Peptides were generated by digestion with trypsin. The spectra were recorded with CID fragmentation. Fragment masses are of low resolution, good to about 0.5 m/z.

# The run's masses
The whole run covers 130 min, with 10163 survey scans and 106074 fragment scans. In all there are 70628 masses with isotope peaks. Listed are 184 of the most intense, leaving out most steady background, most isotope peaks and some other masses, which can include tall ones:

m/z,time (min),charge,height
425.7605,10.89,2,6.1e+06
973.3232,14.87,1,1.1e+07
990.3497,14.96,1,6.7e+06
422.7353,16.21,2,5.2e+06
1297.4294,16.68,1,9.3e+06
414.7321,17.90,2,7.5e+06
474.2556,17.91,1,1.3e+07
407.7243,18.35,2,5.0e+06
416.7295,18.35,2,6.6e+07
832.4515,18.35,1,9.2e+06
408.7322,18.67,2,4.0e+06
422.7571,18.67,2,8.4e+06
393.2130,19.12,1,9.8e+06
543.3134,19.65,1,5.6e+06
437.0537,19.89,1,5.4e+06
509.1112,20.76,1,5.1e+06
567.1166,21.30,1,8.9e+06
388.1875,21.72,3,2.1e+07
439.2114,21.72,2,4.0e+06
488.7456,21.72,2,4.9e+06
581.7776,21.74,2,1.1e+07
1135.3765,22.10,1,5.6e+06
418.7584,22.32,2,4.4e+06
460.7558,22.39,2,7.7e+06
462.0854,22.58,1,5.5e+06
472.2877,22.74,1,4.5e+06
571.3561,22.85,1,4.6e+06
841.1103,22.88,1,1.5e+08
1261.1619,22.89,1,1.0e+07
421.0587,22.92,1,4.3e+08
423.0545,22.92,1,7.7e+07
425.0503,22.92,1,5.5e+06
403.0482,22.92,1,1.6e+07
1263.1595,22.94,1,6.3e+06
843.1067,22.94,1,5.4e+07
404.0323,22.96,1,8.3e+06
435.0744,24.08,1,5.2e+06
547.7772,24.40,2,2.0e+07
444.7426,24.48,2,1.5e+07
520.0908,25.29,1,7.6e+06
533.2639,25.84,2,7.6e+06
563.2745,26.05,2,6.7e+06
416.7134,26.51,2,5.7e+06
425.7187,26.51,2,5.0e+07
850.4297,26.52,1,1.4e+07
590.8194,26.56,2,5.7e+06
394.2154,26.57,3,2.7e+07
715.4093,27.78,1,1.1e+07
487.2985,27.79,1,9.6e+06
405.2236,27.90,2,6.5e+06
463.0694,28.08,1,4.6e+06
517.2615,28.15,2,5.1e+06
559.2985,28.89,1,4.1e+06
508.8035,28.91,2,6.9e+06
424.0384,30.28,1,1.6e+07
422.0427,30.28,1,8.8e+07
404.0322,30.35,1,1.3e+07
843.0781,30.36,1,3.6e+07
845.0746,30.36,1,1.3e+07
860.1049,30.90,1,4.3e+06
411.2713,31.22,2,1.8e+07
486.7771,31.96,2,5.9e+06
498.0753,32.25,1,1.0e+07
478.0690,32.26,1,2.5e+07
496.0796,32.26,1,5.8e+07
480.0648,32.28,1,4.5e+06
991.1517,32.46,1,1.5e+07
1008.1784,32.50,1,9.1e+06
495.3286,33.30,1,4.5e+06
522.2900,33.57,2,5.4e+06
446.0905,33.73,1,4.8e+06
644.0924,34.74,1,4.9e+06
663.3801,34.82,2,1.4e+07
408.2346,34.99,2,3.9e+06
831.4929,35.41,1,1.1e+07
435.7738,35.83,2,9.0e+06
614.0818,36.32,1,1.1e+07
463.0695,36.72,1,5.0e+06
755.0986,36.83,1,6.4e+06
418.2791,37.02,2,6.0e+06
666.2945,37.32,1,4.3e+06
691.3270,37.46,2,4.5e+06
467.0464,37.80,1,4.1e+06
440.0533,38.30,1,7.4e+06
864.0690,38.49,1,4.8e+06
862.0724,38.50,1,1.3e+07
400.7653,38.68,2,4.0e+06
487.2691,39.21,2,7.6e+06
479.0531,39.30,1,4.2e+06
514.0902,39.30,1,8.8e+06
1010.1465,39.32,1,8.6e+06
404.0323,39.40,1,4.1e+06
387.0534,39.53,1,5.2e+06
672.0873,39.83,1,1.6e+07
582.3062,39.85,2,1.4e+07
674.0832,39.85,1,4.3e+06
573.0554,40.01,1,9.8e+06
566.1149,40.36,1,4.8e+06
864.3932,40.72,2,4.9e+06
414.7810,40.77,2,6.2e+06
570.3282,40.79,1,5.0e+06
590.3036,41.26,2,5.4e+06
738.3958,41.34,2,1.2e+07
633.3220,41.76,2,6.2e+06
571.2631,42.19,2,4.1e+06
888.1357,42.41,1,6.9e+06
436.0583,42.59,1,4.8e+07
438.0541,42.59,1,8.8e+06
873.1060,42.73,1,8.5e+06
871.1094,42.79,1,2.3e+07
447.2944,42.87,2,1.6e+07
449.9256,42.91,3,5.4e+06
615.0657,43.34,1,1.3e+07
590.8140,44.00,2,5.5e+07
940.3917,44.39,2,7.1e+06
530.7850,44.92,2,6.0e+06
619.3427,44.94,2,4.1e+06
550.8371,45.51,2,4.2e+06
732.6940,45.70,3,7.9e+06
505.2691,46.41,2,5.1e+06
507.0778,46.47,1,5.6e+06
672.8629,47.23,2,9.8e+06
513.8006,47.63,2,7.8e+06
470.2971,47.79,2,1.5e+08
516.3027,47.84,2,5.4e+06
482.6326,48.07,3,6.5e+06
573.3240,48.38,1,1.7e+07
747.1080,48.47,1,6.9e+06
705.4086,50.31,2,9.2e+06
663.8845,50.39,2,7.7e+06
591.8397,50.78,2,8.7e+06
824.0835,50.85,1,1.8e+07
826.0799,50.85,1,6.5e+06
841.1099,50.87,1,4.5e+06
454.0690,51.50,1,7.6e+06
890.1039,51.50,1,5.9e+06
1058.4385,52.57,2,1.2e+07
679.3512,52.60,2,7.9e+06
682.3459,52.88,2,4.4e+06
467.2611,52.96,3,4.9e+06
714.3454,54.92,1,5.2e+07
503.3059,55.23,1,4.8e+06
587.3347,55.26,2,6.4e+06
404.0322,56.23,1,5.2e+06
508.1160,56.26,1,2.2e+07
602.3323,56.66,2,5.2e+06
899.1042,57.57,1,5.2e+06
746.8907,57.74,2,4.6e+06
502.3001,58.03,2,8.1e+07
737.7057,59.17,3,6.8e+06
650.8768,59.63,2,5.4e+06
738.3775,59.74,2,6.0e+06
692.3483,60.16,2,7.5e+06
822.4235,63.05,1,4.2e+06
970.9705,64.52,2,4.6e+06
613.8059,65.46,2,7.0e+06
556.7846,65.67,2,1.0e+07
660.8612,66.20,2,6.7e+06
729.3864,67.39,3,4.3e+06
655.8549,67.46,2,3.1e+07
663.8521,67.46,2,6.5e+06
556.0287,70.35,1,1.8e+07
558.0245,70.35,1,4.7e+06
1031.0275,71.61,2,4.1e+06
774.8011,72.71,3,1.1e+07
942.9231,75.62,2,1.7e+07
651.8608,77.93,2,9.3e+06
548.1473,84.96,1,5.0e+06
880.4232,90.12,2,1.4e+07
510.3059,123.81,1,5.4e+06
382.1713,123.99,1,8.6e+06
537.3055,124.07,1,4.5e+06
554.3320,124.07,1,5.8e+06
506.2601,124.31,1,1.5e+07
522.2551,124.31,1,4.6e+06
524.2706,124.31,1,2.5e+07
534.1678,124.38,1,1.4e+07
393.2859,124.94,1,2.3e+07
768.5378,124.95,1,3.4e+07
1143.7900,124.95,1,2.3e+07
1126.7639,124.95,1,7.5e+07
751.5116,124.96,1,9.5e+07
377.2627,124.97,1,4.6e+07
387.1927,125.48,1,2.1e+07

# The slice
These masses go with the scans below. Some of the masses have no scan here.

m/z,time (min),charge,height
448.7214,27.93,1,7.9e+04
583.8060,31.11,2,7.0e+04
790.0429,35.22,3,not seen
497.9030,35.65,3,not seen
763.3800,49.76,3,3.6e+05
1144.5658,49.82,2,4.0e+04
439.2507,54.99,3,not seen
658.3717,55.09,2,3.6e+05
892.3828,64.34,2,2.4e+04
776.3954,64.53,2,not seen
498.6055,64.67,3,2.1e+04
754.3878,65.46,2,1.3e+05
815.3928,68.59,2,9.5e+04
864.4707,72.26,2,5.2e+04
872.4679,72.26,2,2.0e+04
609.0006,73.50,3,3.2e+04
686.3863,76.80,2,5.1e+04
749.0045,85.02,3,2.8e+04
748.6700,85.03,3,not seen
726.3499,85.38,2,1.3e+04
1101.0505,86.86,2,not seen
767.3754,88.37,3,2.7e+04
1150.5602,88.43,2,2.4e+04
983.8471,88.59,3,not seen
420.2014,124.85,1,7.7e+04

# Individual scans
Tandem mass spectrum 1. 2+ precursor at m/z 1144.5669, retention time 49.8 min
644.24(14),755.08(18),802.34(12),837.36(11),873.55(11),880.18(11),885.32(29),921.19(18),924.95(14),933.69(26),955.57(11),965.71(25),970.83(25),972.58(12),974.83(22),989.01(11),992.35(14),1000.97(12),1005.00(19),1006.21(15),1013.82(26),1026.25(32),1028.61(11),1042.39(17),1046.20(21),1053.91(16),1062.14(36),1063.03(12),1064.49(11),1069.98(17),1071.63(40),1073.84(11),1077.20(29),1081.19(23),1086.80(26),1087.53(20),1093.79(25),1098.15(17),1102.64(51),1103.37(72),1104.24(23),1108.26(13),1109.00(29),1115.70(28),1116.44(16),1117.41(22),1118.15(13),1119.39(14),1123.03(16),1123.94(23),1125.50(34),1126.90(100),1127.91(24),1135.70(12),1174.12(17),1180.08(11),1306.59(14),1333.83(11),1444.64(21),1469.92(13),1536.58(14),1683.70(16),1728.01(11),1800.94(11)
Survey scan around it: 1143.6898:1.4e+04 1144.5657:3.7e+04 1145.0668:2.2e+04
Interpreted peaks:
y8 873.55
y9 974.83
y18^2 970.83
b10 1086.80
b17 1800.94
b20^2 1071.63
b14-17 1469.92
parent-18^2 1135.70
Peptide: YNAGLSHTNQDLTASLNLNNK
Reliability: high

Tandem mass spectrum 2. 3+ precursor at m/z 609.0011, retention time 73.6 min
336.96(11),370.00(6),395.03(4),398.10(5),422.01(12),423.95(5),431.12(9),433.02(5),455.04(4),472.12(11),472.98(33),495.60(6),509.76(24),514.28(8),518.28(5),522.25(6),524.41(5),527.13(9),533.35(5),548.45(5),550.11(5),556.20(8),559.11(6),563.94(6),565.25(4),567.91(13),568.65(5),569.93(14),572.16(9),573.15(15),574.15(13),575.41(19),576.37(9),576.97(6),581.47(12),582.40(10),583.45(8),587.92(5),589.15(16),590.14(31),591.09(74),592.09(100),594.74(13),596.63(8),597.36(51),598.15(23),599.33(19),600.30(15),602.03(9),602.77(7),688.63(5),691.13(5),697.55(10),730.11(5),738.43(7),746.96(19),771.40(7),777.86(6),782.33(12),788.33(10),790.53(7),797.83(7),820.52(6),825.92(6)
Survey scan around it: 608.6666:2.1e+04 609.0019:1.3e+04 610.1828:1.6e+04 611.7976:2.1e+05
Interpreted peaks:
y4 431.12
y7 788.33
b13^2 697.55
b14^2 746.96
b15^2 782.33
Peptide: NPVQINIGSIDELVANK isolated at M+1
Reliability: low

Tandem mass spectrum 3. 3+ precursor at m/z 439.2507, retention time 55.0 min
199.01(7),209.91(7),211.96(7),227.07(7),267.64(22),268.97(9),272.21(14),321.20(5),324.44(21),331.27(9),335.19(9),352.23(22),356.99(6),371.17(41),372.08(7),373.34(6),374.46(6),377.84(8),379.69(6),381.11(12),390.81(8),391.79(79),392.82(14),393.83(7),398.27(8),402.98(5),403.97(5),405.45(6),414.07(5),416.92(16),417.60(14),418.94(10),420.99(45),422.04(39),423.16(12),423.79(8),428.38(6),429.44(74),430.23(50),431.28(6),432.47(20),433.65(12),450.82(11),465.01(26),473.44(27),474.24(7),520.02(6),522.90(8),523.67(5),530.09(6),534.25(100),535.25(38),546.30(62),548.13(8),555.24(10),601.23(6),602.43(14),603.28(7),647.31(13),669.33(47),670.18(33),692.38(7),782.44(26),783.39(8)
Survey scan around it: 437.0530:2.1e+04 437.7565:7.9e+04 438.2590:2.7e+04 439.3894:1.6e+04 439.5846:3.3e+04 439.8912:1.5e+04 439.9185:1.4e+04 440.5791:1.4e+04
Interpreted peaks:
y2 272.21
y4 534.25
y4^2 267.64
y5 647.31
y5^2 324.44
y6^2 381.11
b5 555.24
b6 669.33
b6^2 335.19
b7 782.44
b7^2 391.79
b9^2 522.90
y3 or b3 371.17
y8^2 or b8^2 473.44
y4 isotope 535.25
b7 isotope 783.39
Peptide: IQEALNIYVPR
Reliability: fairly high

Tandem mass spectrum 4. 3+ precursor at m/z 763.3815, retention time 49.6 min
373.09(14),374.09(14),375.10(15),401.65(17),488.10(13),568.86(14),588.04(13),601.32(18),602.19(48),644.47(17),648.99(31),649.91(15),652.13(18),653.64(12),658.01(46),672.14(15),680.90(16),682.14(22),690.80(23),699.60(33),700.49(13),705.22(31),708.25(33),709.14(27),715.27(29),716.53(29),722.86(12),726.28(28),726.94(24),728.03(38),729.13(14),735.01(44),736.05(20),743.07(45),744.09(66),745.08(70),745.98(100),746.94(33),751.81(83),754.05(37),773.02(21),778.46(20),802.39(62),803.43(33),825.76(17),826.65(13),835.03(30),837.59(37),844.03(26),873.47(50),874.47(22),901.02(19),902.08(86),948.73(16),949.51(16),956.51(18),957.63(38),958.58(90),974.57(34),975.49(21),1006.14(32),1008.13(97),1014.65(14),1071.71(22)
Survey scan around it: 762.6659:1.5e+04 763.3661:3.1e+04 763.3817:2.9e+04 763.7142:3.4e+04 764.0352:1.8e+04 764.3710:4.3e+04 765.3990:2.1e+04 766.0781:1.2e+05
Same neutral mass as scan 1, in a different charge state and at about the same time. The peaks in common include that scan's b20^2, y8 and y9.
Interpreted peaks:
y3 375.10
y6 715.27
y7 802.39
y8 873.47
y9 974.57
y13^2 722.86
y19^2 1006.14
b9 958.58
b11^2 601.32
b12^2 658.01
b13^2 708.25
b14^2 744.09
b16^2 844.03
b17^2 901.02
b18^2 957.63
b19^2 1014.65
b20^2 1071.71
y9-18 956.51
b7-17 726.28
b15-18^2 778.46
b16-18^2 835.03
y4 or y9^2 488.10
y5 or y11^2 602.19
y7 isotope 803.43
y8 isotope 874.47
y9 isotope 975.49
Peptide: YNAGLSHTNQDLTASLNLNNK
Reliability: high

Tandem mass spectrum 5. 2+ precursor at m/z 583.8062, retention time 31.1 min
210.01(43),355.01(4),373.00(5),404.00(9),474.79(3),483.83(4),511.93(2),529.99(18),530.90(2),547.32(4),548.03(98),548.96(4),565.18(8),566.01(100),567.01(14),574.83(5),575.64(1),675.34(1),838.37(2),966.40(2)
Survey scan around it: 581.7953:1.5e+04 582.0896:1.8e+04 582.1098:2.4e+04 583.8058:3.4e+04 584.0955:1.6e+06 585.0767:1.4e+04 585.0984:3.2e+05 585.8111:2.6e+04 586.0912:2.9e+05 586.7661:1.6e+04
Interpreted peaks:
y5 547.32
y6 675.34
y7 838.37
y8 966.40
y8^2 483.83
y8-18^2 474.79
parent-18^2 574.83
Peptide: LSQYQSALEK
Reliability: fairly high

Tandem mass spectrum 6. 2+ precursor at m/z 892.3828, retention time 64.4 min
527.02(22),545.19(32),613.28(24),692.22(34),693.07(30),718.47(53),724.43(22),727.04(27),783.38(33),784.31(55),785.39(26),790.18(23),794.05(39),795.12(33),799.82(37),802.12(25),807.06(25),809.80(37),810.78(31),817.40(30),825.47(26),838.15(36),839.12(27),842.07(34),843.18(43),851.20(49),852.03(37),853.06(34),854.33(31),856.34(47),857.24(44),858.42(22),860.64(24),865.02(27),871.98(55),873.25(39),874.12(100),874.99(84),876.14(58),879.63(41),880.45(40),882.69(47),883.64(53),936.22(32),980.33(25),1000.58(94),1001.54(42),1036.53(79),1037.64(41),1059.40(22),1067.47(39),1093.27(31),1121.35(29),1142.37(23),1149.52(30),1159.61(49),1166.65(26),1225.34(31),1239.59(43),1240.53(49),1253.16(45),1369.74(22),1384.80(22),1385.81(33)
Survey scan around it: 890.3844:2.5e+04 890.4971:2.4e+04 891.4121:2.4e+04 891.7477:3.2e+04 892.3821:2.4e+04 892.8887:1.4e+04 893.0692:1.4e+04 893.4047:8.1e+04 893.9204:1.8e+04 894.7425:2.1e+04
Interpreted peaks:
y10 1000.58
y12 1142.37
y13 1239.59
b5 545.19
b8 784.31
parent-18^2 883.64
b8 isotope 785.39
y10 isotope 1001.54
Peptide: ESEQAPAANPMAGSGYGF
Reliability: low

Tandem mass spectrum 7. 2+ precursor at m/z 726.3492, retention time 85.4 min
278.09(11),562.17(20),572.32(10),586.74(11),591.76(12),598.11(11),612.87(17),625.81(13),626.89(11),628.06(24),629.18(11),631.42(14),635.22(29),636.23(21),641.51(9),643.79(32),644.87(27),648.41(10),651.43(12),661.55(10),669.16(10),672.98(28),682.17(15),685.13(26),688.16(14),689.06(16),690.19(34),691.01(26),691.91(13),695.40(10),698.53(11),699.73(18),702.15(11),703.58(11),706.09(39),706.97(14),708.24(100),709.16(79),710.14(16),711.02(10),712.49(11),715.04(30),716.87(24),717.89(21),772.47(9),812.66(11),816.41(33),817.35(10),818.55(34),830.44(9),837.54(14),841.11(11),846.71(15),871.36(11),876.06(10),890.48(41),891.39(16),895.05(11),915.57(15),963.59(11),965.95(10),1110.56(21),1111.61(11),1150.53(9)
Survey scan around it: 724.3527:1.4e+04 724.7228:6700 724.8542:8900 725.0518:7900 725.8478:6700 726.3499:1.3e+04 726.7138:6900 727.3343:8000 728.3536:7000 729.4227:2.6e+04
Interpreted peaks:
y5 572.32
y7 816.41
y8 963.59
y9 1110.56
y11^2 612.87
y12^2 661.55
b6 635.22
y10-17 1150.53
parent-18^2 716.87
y7 isotope 817.35
y9 isotope 1111.61
Peptide: EPGGFFPFGWGPR isolated at M+1
Reliability: medium

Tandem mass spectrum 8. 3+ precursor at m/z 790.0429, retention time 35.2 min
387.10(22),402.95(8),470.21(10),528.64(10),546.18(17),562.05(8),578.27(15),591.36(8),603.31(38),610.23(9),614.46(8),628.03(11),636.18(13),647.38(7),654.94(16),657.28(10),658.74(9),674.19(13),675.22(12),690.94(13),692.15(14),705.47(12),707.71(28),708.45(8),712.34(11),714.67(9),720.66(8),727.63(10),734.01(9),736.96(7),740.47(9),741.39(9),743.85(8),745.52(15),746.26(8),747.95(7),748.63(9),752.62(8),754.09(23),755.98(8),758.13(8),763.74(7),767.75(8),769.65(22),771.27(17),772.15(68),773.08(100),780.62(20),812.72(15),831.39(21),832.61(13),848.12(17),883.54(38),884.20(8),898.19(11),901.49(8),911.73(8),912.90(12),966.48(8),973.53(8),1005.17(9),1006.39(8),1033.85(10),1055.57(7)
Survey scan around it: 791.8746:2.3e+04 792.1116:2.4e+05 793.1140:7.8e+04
Interpreted peaks:
y5 546.18
y6 603.31
y7 674.19
y8 745.52
y12 1055.57
b20^2 848.12
b21^2 883.54
b24^2 1005.17
b18-18^2 767.75
Peptide: KVEDGEGAAGAAADAPAAAAAGGEGQR
Reliability: high

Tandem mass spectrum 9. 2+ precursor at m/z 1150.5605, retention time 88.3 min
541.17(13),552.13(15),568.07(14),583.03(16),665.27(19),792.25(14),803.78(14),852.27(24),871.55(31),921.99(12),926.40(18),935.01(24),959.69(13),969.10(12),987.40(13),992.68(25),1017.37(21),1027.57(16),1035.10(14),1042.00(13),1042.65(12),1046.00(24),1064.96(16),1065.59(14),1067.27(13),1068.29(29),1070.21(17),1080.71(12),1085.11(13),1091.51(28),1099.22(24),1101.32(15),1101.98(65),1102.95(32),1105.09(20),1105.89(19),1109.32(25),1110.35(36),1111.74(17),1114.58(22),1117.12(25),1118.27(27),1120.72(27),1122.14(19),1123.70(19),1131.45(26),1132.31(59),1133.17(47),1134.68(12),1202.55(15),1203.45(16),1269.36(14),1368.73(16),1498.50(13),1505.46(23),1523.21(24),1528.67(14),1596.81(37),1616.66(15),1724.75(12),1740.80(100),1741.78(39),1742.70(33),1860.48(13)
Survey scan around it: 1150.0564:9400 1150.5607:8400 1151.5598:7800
Interpreted peaks:
y5 552.13
y6 665.27
y10 1202.55
y13 1528.67
y15 1740.80
y16^2 935.01
b5-18 541.17
b8-18 852.27
b14-18 1616.66
y15 isotope 1741.78
Peptide: EMGLQPDVNLYNFLISTC(cam)GK isolated at M+1
Reliability: low

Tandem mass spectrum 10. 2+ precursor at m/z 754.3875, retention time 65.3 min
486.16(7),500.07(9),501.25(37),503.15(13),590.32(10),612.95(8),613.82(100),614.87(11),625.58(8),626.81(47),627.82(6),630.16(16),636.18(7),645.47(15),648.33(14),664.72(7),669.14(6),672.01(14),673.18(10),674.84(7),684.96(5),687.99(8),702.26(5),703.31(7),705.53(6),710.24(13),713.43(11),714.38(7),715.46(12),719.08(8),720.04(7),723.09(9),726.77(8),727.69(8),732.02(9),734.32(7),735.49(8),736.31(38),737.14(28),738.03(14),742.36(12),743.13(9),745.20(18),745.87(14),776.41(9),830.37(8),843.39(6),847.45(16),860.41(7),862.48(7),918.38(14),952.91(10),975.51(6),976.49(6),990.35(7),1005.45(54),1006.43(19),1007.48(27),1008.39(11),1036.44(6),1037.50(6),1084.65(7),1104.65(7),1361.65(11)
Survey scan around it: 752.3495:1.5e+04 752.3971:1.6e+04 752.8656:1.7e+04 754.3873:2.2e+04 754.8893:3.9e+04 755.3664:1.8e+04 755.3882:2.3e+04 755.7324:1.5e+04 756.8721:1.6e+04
Interpreted peaks:
y4 501.25
y5 648.33
y6 776.41
y7 847.45
y8 918.38
y9 1005.45
y12^2 645.47
y13^2 719.08
b5 503.15
b6 590.32
b9 860.41
b10 1007.48
b13 1361.65
y7-17 830.37
b5-17 486.16
b9-17 843.39
b10-17 990.35
parent-18^2 745.20
y9 isotope 1006.43
b10 isotope 1008.39
Peptide: AFANVSAAQFPWAK
Reliability: high

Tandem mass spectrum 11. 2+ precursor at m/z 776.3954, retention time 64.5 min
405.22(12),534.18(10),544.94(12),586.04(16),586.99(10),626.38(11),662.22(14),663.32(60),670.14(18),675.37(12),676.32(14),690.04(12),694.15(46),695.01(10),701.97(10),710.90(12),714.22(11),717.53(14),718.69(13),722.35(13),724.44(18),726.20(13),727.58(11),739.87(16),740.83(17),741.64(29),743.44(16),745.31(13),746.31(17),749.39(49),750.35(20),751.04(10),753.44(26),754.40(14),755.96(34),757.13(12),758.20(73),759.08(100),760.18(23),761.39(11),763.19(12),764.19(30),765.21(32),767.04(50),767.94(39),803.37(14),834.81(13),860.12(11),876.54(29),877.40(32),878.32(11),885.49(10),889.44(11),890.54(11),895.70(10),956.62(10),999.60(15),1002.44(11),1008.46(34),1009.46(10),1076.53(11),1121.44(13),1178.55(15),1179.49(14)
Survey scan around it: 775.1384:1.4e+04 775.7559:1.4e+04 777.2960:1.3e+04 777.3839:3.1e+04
Interpreted peaks:
y3 405.22
y4 534.18
y5 662.22
y6 749.39
y7 877.40
y8 1008.46
y9 1121.44
y10 1178.55
y11^2 663.32
b6 675.37
b7 803.37
parent-18^2 767.04
y6 isotope 750.35
y7 isotope 878.32
y8 isotope 1009.46
Peptide: LLFGLMQSQEETR
Reliability: high

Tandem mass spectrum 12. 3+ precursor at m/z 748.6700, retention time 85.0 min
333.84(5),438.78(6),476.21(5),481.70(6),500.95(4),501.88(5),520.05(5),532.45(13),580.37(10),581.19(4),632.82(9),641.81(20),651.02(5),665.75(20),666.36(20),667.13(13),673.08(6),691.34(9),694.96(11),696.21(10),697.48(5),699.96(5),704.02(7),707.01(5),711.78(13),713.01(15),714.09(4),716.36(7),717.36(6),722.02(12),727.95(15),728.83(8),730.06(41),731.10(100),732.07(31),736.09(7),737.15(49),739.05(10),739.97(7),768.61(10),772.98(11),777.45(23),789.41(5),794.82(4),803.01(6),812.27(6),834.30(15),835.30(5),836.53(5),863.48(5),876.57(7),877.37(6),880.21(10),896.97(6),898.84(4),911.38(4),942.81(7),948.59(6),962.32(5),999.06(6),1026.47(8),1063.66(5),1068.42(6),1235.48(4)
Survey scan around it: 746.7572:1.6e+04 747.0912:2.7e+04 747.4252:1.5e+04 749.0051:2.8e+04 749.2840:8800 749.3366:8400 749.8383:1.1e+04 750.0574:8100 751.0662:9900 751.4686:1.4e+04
Interpreted peaks:
y4 476.21
y7 834.30
y8 962.32
y9^2 532.45
y12^2 704.02
y13^2 777.45
b6 691.34
b9 1068.42
b11^2 641.81
y12-18^2 694.96
y13-18^2 768.61
b11-18^2 632.82
y7 isotope 835.30
Peptide: TEIM(ox)SIFDDLTQDDQDSVR
Reliability: fairly high

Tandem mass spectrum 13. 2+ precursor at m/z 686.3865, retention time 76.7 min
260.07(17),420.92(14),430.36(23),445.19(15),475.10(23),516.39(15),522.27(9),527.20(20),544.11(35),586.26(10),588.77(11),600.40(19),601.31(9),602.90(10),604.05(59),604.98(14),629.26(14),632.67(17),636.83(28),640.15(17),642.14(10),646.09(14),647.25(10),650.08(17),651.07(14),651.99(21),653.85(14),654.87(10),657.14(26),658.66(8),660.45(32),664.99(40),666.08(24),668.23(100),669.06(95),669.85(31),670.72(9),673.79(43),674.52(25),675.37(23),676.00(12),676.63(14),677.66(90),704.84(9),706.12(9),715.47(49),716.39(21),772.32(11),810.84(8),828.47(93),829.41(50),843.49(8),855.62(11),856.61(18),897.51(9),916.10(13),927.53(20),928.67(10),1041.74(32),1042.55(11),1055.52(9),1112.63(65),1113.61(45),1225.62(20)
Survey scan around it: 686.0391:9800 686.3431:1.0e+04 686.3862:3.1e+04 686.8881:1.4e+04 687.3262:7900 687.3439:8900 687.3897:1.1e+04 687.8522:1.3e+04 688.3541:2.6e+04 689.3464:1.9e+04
Interpreted peaks:
y4 430.36
y6 600.40
y7 715.47
y8 828.47
y9 927.53
y10 1041.74
y12^2 636.83
b4 445.19
b5 544.11
b7 772.32
b10 1055.52
b12 1225.62
b5-17 527.20
a5 516.39
b2 or y2 260.07
y11 or b11 1112.63
parent-18^2 677.66
y6 isotope 601.31
y7 isotope 716.39
y9 isotope 928.67
y10 isotope 1042.55
Peptide: VC(cam)ANVLDGLLGLK
Reliability: high

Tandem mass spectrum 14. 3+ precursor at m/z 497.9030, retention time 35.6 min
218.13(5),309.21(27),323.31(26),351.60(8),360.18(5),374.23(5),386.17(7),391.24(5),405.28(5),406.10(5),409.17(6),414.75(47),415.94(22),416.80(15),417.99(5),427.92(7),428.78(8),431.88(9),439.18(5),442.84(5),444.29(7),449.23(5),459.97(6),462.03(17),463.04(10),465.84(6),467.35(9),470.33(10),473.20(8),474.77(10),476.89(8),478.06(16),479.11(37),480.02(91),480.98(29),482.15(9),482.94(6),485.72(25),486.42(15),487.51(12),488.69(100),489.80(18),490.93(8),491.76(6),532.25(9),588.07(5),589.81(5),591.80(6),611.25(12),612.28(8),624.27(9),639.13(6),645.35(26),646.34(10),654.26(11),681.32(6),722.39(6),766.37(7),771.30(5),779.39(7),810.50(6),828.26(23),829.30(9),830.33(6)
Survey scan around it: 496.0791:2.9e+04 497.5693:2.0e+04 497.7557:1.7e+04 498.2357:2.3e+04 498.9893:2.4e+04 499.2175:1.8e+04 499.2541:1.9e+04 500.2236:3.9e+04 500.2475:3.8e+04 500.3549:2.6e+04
Interpreted peaks:
y3 391.24
y5 611.25
y6 771.30
y6^2 386.17
y7 828.26
y7^2 414.75
y12^2 681.32
b5-18 532.25
b6-18^2 323.31
b8-18^2 431.88
y7 isotope 829.30
Peptide: EAIHVIGC(cam)GYEDK isolated at M+1
Reliability: high

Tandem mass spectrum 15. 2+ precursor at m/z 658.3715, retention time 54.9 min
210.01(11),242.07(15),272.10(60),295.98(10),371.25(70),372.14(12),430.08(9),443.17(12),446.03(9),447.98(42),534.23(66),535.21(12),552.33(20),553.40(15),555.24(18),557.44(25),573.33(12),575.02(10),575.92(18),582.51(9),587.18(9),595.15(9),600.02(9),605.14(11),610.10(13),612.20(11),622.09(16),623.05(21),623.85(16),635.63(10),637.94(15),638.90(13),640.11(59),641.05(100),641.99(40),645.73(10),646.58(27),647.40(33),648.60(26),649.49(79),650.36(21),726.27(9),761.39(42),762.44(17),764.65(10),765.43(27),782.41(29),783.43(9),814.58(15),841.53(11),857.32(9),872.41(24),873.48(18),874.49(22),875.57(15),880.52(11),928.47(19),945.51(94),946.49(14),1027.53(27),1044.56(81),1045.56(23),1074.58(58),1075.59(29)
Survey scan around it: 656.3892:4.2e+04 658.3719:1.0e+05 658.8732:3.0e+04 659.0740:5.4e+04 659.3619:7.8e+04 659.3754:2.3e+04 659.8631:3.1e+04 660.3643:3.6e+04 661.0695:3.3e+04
Same neutral mass as scan 3, in a different charge state and at about the same time. Recurring here: scan 3's b5, b7, y2, y4 and y5.
Interpreted peaks:
y2 272.10
y3 371.25
y4 534.23
y5 647.40
y6 761.39
y7 874.49
y8 945.51
y9 1074.58
b2 242.07
b5 555.24
b7 782.41
b9 1044.56
b7-17 765.43
b9-17 1027.53
b8-17 or y8-17 928.47
parent-18^2 649.49
y3 isotope 372.14
y4 isotope 535.21
y6 isotope 762.44
b7 isotope 783.43
y7 isotope 875.57
y8 isotope 946.49
b9 isotope 1045.56
y9 isotope 1075.59
Peptide: IQEALNIYVPR
Reliability: high

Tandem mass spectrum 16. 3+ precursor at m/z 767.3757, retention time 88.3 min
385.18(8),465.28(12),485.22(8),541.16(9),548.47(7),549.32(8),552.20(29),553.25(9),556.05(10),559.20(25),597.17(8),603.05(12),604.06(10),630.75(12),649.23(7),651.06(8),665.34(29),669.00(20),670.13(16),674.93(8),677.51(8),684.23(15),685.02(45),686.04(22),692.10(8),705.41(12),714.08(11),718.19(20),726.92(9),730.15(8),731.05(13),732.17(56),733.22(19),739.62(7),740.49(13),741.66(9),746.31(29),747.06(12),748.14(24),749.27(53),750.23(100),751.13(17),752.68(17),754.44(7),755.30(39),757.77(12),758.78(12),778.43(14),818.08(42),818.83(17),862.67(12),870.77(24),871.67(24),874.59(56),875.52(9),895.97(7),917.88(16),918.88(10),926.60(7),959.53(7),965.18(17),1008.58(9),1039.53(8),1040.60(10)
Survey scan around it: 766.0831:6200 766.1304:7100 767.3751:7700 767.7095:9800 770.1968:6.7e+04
Interpreted peaks:
y4 465.28
y5 552.20
y6 665.34
y7 778.43
y9 1039.53
b5 559.20
b10^2 549.32
b11^2 630.75
b14^2 818.08
b15^2 874.59
b16^2 917.88
y11-18^2 649.23
b7-17 754.44
b17-18^2 959.53
y5 isotope 553.25
Peptide: EMGLQPDVNLYNFLISTC(cam)GK isolated at M+1
Reliability: fairly high

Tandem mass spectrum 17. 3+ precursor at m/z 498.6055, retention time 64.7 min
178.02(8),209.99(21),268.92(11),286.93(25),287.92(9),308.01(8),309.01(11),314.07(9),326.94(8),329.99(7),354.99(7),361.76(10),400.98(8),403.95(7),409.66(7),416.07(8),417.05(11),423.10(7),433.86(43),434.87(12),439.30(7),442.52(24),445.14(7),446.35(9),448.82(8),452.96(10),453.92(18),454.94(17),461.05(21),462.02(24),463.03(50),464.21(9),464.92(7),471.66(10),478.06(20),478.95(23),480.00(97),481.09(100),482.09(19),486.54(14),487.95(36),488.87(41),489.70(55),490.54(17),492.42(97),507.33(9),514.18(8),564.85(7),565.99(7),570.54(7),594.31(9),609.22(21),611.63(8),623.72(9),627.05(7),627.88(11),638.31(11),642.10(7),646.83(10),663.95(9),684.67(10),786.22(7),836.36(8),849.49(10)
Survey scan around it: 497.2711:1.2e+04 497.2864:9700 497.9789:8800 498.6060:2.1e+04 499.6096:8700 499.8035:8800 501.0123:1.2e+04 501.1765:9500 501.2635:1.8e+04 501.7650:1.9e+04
Interpreted peaks:
y4 446.35
y5 609.22
y6^2 361.76
y8^2 433.86
y11^2 611.63
b3 400.98
b4 514.18
b11^2 638.31
parent-18^3 492.42
Peptide: RDELLGSLYDLAK isolated at M+1
Reliability: fairly high

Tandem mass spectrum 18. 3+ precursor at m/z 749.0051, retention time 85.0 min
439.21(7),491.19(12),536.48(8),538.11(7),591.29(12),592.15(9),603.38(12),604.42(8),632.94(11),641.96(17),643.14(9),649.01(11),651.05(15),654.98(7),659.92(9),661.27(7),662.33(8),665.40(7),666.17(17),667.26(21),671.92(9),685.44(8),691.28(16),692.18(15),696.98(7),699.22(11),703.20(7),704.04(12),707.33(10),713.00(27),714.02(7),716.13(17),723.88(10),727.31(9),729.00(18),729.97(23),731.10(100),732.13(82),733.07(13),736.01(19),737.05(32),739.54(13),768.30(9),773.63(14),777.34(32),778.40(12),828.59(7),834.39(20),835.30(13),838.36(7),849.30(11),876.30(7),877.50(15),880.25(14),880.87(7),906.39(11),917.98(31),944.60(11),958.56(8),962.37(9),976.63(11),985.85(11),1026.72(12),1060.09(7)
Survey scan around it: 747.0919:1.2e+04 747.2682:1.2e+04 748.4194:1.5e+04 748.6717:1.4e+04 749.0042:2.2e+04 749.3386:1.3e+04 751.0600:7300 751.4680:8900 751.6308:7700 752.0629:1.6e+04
Interpreted peaks:
y7 834.39
y8 962.37
y12^2 704.04
y13^2 777.34
y15^2 877.50
b4 491.19
b6 691.28
b7 838.36
b10^2 591.29
b11^2 641.96
b17^2 985.85
b12-18^2 696.98
y7 isotope 835.30
Peptide: TEIM(ox)SIFDDLTQDDQDSVR isolated at M+1
Reliability: medium

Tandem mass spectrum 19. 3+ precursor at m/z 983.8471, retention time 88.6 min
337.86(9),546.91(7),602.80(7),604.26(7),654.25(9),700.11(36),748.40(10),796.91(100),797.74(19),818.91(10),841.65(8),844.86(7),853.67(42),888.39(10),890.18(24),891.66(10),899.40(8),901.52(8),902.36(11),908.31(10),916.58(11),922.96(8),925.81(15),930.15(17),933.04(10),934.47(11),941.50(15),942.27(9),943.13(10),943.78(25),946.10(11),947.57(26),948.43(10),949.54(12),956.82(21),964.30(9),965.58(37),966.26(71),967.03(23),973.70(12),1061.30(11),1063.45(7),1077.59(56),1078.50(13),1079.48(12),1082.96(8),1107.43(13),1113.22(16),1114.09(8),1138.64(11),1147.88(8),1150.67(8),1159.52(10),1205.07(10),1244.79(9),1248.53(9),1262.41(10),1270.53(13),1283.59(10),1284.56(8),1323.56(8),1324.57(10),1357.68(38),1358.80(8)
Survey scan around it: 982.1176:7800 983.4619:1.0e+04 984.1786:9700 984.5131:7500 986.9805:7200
Interpreted peaks:
y11 1107.43
y12^2 602.80
y14^2 700.11
y15^2 748.40
y16^2 796.91
y21^2 1077.59
y22^2 1113.22
y24^2 1205.07
b7 654.25
b14 1357.68
y17^2 or b10 853.67
b13 or b26-18^2 1244.79
b14 isotope 1358.80
Peptide: DLVAAALAAGEFDLPPPPPPPTPAAEEPAK
Reliability: fairly high

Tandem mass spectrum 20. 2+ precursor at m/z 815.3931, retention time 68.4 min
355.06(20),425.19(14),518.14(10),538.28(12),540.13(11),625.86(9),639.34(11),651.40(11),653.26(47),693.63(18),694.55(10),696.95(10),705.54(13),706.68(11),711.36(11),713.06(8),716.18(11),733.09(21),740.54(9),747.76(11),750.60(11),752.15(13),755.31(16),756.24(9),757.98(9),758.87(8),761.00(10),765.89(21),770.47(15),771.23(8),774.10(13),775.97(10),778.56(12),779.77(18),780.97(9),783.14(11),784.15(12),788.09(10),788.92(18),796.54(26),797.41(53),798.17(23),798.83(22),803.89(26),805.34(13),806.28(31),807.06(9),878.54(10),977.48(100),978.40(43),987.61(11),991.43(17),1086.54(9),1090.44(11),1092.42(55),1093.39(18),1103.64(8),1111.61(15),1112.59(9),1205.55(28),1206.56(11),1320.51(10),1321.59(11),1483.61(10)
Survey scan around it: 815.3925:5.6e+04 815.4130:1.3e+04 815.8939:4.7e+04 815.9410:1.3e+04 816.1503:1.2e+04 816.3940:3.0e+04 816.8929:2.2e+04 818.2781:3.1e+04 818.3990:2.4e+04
Interpreted peaks:
y4 540.13
y5 639.34
y8 977.48
y9 1092.42
y12^2 705.54
b5 538.28
b6 653.26
b9 991.43
b10 1090.44
b12 1320.51
b13 1483.61
y3 or b4 425.19
y10 or b11 1205.55
parent-18^2 806.28
y8 isotope 978.40
y9 isotope 1093.39
Peptide: YGGFLDPQIVDDYK
Reliability: high

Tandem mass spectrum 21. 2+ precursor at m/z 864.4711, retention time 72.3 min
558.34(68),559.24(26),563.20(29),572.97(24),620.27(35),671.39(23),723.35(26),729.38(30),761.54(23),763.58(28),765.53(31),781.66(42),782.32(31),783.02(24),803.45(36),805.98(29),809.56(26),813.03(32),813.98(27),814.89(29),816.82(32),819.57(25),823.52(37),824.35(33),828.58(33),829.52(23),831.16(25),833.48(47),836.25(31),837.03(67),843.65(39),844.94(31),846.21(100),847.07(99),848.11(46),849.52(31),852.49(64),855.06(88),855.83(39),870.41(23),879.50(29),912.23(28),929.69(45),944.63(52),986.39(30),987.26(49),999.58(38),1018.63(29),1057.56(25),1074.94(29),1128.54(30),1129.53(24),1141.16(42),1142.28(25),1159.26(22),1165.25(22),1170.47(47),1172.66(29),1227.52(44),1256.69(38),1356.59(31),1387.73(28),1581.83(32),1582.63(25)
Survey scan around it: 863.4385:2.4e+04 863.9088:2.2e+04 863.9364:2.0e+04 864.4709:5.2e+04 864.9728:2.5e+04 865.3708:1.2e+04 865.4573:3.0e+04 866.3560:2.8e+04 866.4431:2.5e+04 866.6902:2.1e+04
Interpreted peaks:
y5 558.34
y6 671.39
y8 870.41
y9 999.58
y10 1128.54
y11 1256.69
y12 1387.73
y14^2 814.89
b6 729.38
b9 1057.56
b10 1170.47
b11 1227.52
b14 1581.83
y14-18^2 805.98
y5 isotope 559.24
y10 isotope 1129.53
Peptide: VQLMQEEAQLGQLLK
Reliability: high

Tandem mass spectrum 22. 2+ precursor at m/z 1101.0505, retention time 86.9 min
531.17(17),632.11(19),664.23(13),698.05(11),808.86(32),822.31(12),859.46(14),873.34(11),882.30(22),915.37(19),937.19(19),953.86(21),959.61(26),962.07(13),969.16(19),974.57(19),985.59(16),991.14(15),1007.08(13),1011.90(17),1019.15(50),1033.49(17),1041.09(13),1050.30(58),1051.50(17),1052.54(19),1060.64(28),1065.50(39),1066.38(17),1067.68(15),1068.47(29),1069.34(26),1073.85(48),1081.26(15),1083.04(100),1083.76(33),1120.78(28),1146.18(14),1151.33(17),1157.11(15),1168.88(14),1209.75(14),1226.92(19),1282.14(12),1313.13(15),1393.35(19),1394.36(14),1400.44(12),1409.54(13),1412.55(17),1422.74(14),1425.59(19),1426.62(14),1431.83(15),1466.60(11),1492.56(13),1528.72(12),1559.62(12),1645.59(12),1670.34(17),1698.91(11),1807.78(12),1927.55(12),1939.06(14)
Interpreted peaks:
y5 531.17
y6 632.11
b14 1422.74
Peptide: DLYGNIVLSGGTTMFTGIADR
Reliability: fairly high

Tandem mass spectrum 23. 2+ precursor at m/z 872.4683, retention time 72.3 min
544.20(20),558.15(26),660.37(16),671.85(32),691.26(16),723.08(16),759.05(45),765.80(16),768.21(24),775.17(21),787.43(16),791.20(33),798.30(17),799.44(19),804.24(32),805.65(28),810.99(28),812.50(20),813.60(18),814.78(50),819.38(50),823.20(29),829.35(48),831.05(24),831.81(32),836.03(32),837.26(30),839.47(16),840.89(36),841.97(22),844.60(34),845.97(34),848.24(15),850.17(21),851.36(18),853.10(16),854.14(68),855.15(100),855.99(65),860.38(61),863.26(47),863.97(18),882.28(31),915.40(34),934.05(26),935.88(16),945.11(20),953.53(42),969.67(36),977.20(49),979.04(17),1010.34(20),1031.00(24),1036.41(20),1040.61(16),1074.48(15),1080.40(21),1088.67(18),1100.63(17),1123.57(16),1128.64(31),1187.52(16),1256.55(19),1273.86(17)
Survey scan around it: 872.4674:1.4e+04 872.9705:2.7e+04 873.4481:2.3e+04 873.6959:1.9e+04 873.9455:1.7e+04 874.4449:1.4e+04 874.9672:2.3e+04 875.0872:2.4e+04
Against scan 21, this peptide measures about 15.99 Da heavier. Shared peaks include that scan's y10 and y11. Shifted by that mass, divided by the ion's charge: scan 21's y14^2 to 823.20.
Interpreted peaks:
y7 799.44
y10 1128.64
y11 1256.55
y13^2 759.05
y14^2 823.20
parent-18^2 863.26
Peptide: VQLM(ox)QEEAQLGQLLK
Reliability: high

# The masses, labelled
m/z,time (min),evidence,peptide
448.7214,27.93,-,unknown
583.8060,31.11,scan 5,LSQYQSALEK
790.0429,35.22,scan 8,KVEDGEGAAGAAADAPAAAAAGGEGQR
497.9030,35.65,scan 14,EAIHVIGC(cam)GYEDK isolated at M+1
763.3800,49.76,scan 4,YNAGLSHTNQDLTASLNLNNK
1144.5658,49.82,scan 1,YNAGLSHTNQDLTASLNLNNK
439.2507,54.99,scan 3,IQEALNIYVPR
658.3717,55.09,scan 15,IQEALNIYVPR
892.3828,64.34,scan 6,ESEQAPAANPMAGSGYGF (only a guess)
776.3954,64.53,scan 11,LLFGLMQSQEETR
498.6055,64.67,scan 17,RDELLGSLYDLAK isolated at M+1
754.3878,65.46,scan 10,AFANVSAAQFPWAK
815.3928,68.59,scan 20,YGGFLDPQIVDDYK
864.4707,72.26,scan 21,VQLMQEEAQLGQLLK
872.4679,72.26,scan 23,VQLM(ox)QEEAQLGQLLK
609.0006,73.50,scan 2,NPVQINIGSIDELVANK isolated at M+1 (only a guess)
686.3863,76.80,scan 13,VC(cam)ANVLDGLLGLK
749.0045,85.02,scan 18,TEIM(ox)SIFDDLTQDDQDSVR isolated at M+1 (uncertain)
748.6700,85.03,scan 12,TEIM(ox)SIFDDLTQDDQDSVR
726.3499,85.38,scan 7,EPGGFFPFGWGPR isolated at M+1 (uncertain)
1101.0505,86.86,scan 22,DLYGNIVLSGGTTMFTGIADR
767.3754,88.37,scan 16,EMGLQPDVNLYNFLISTC(cam)GK isolated at M+1
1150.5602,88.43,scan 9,EMGLQPDVNLYNFLISTC(cam)GK isolated at M+1 (uncertain)
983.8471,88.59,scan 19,DLVAAALAAGEFDLPPPPPPPTPAAEEPAK
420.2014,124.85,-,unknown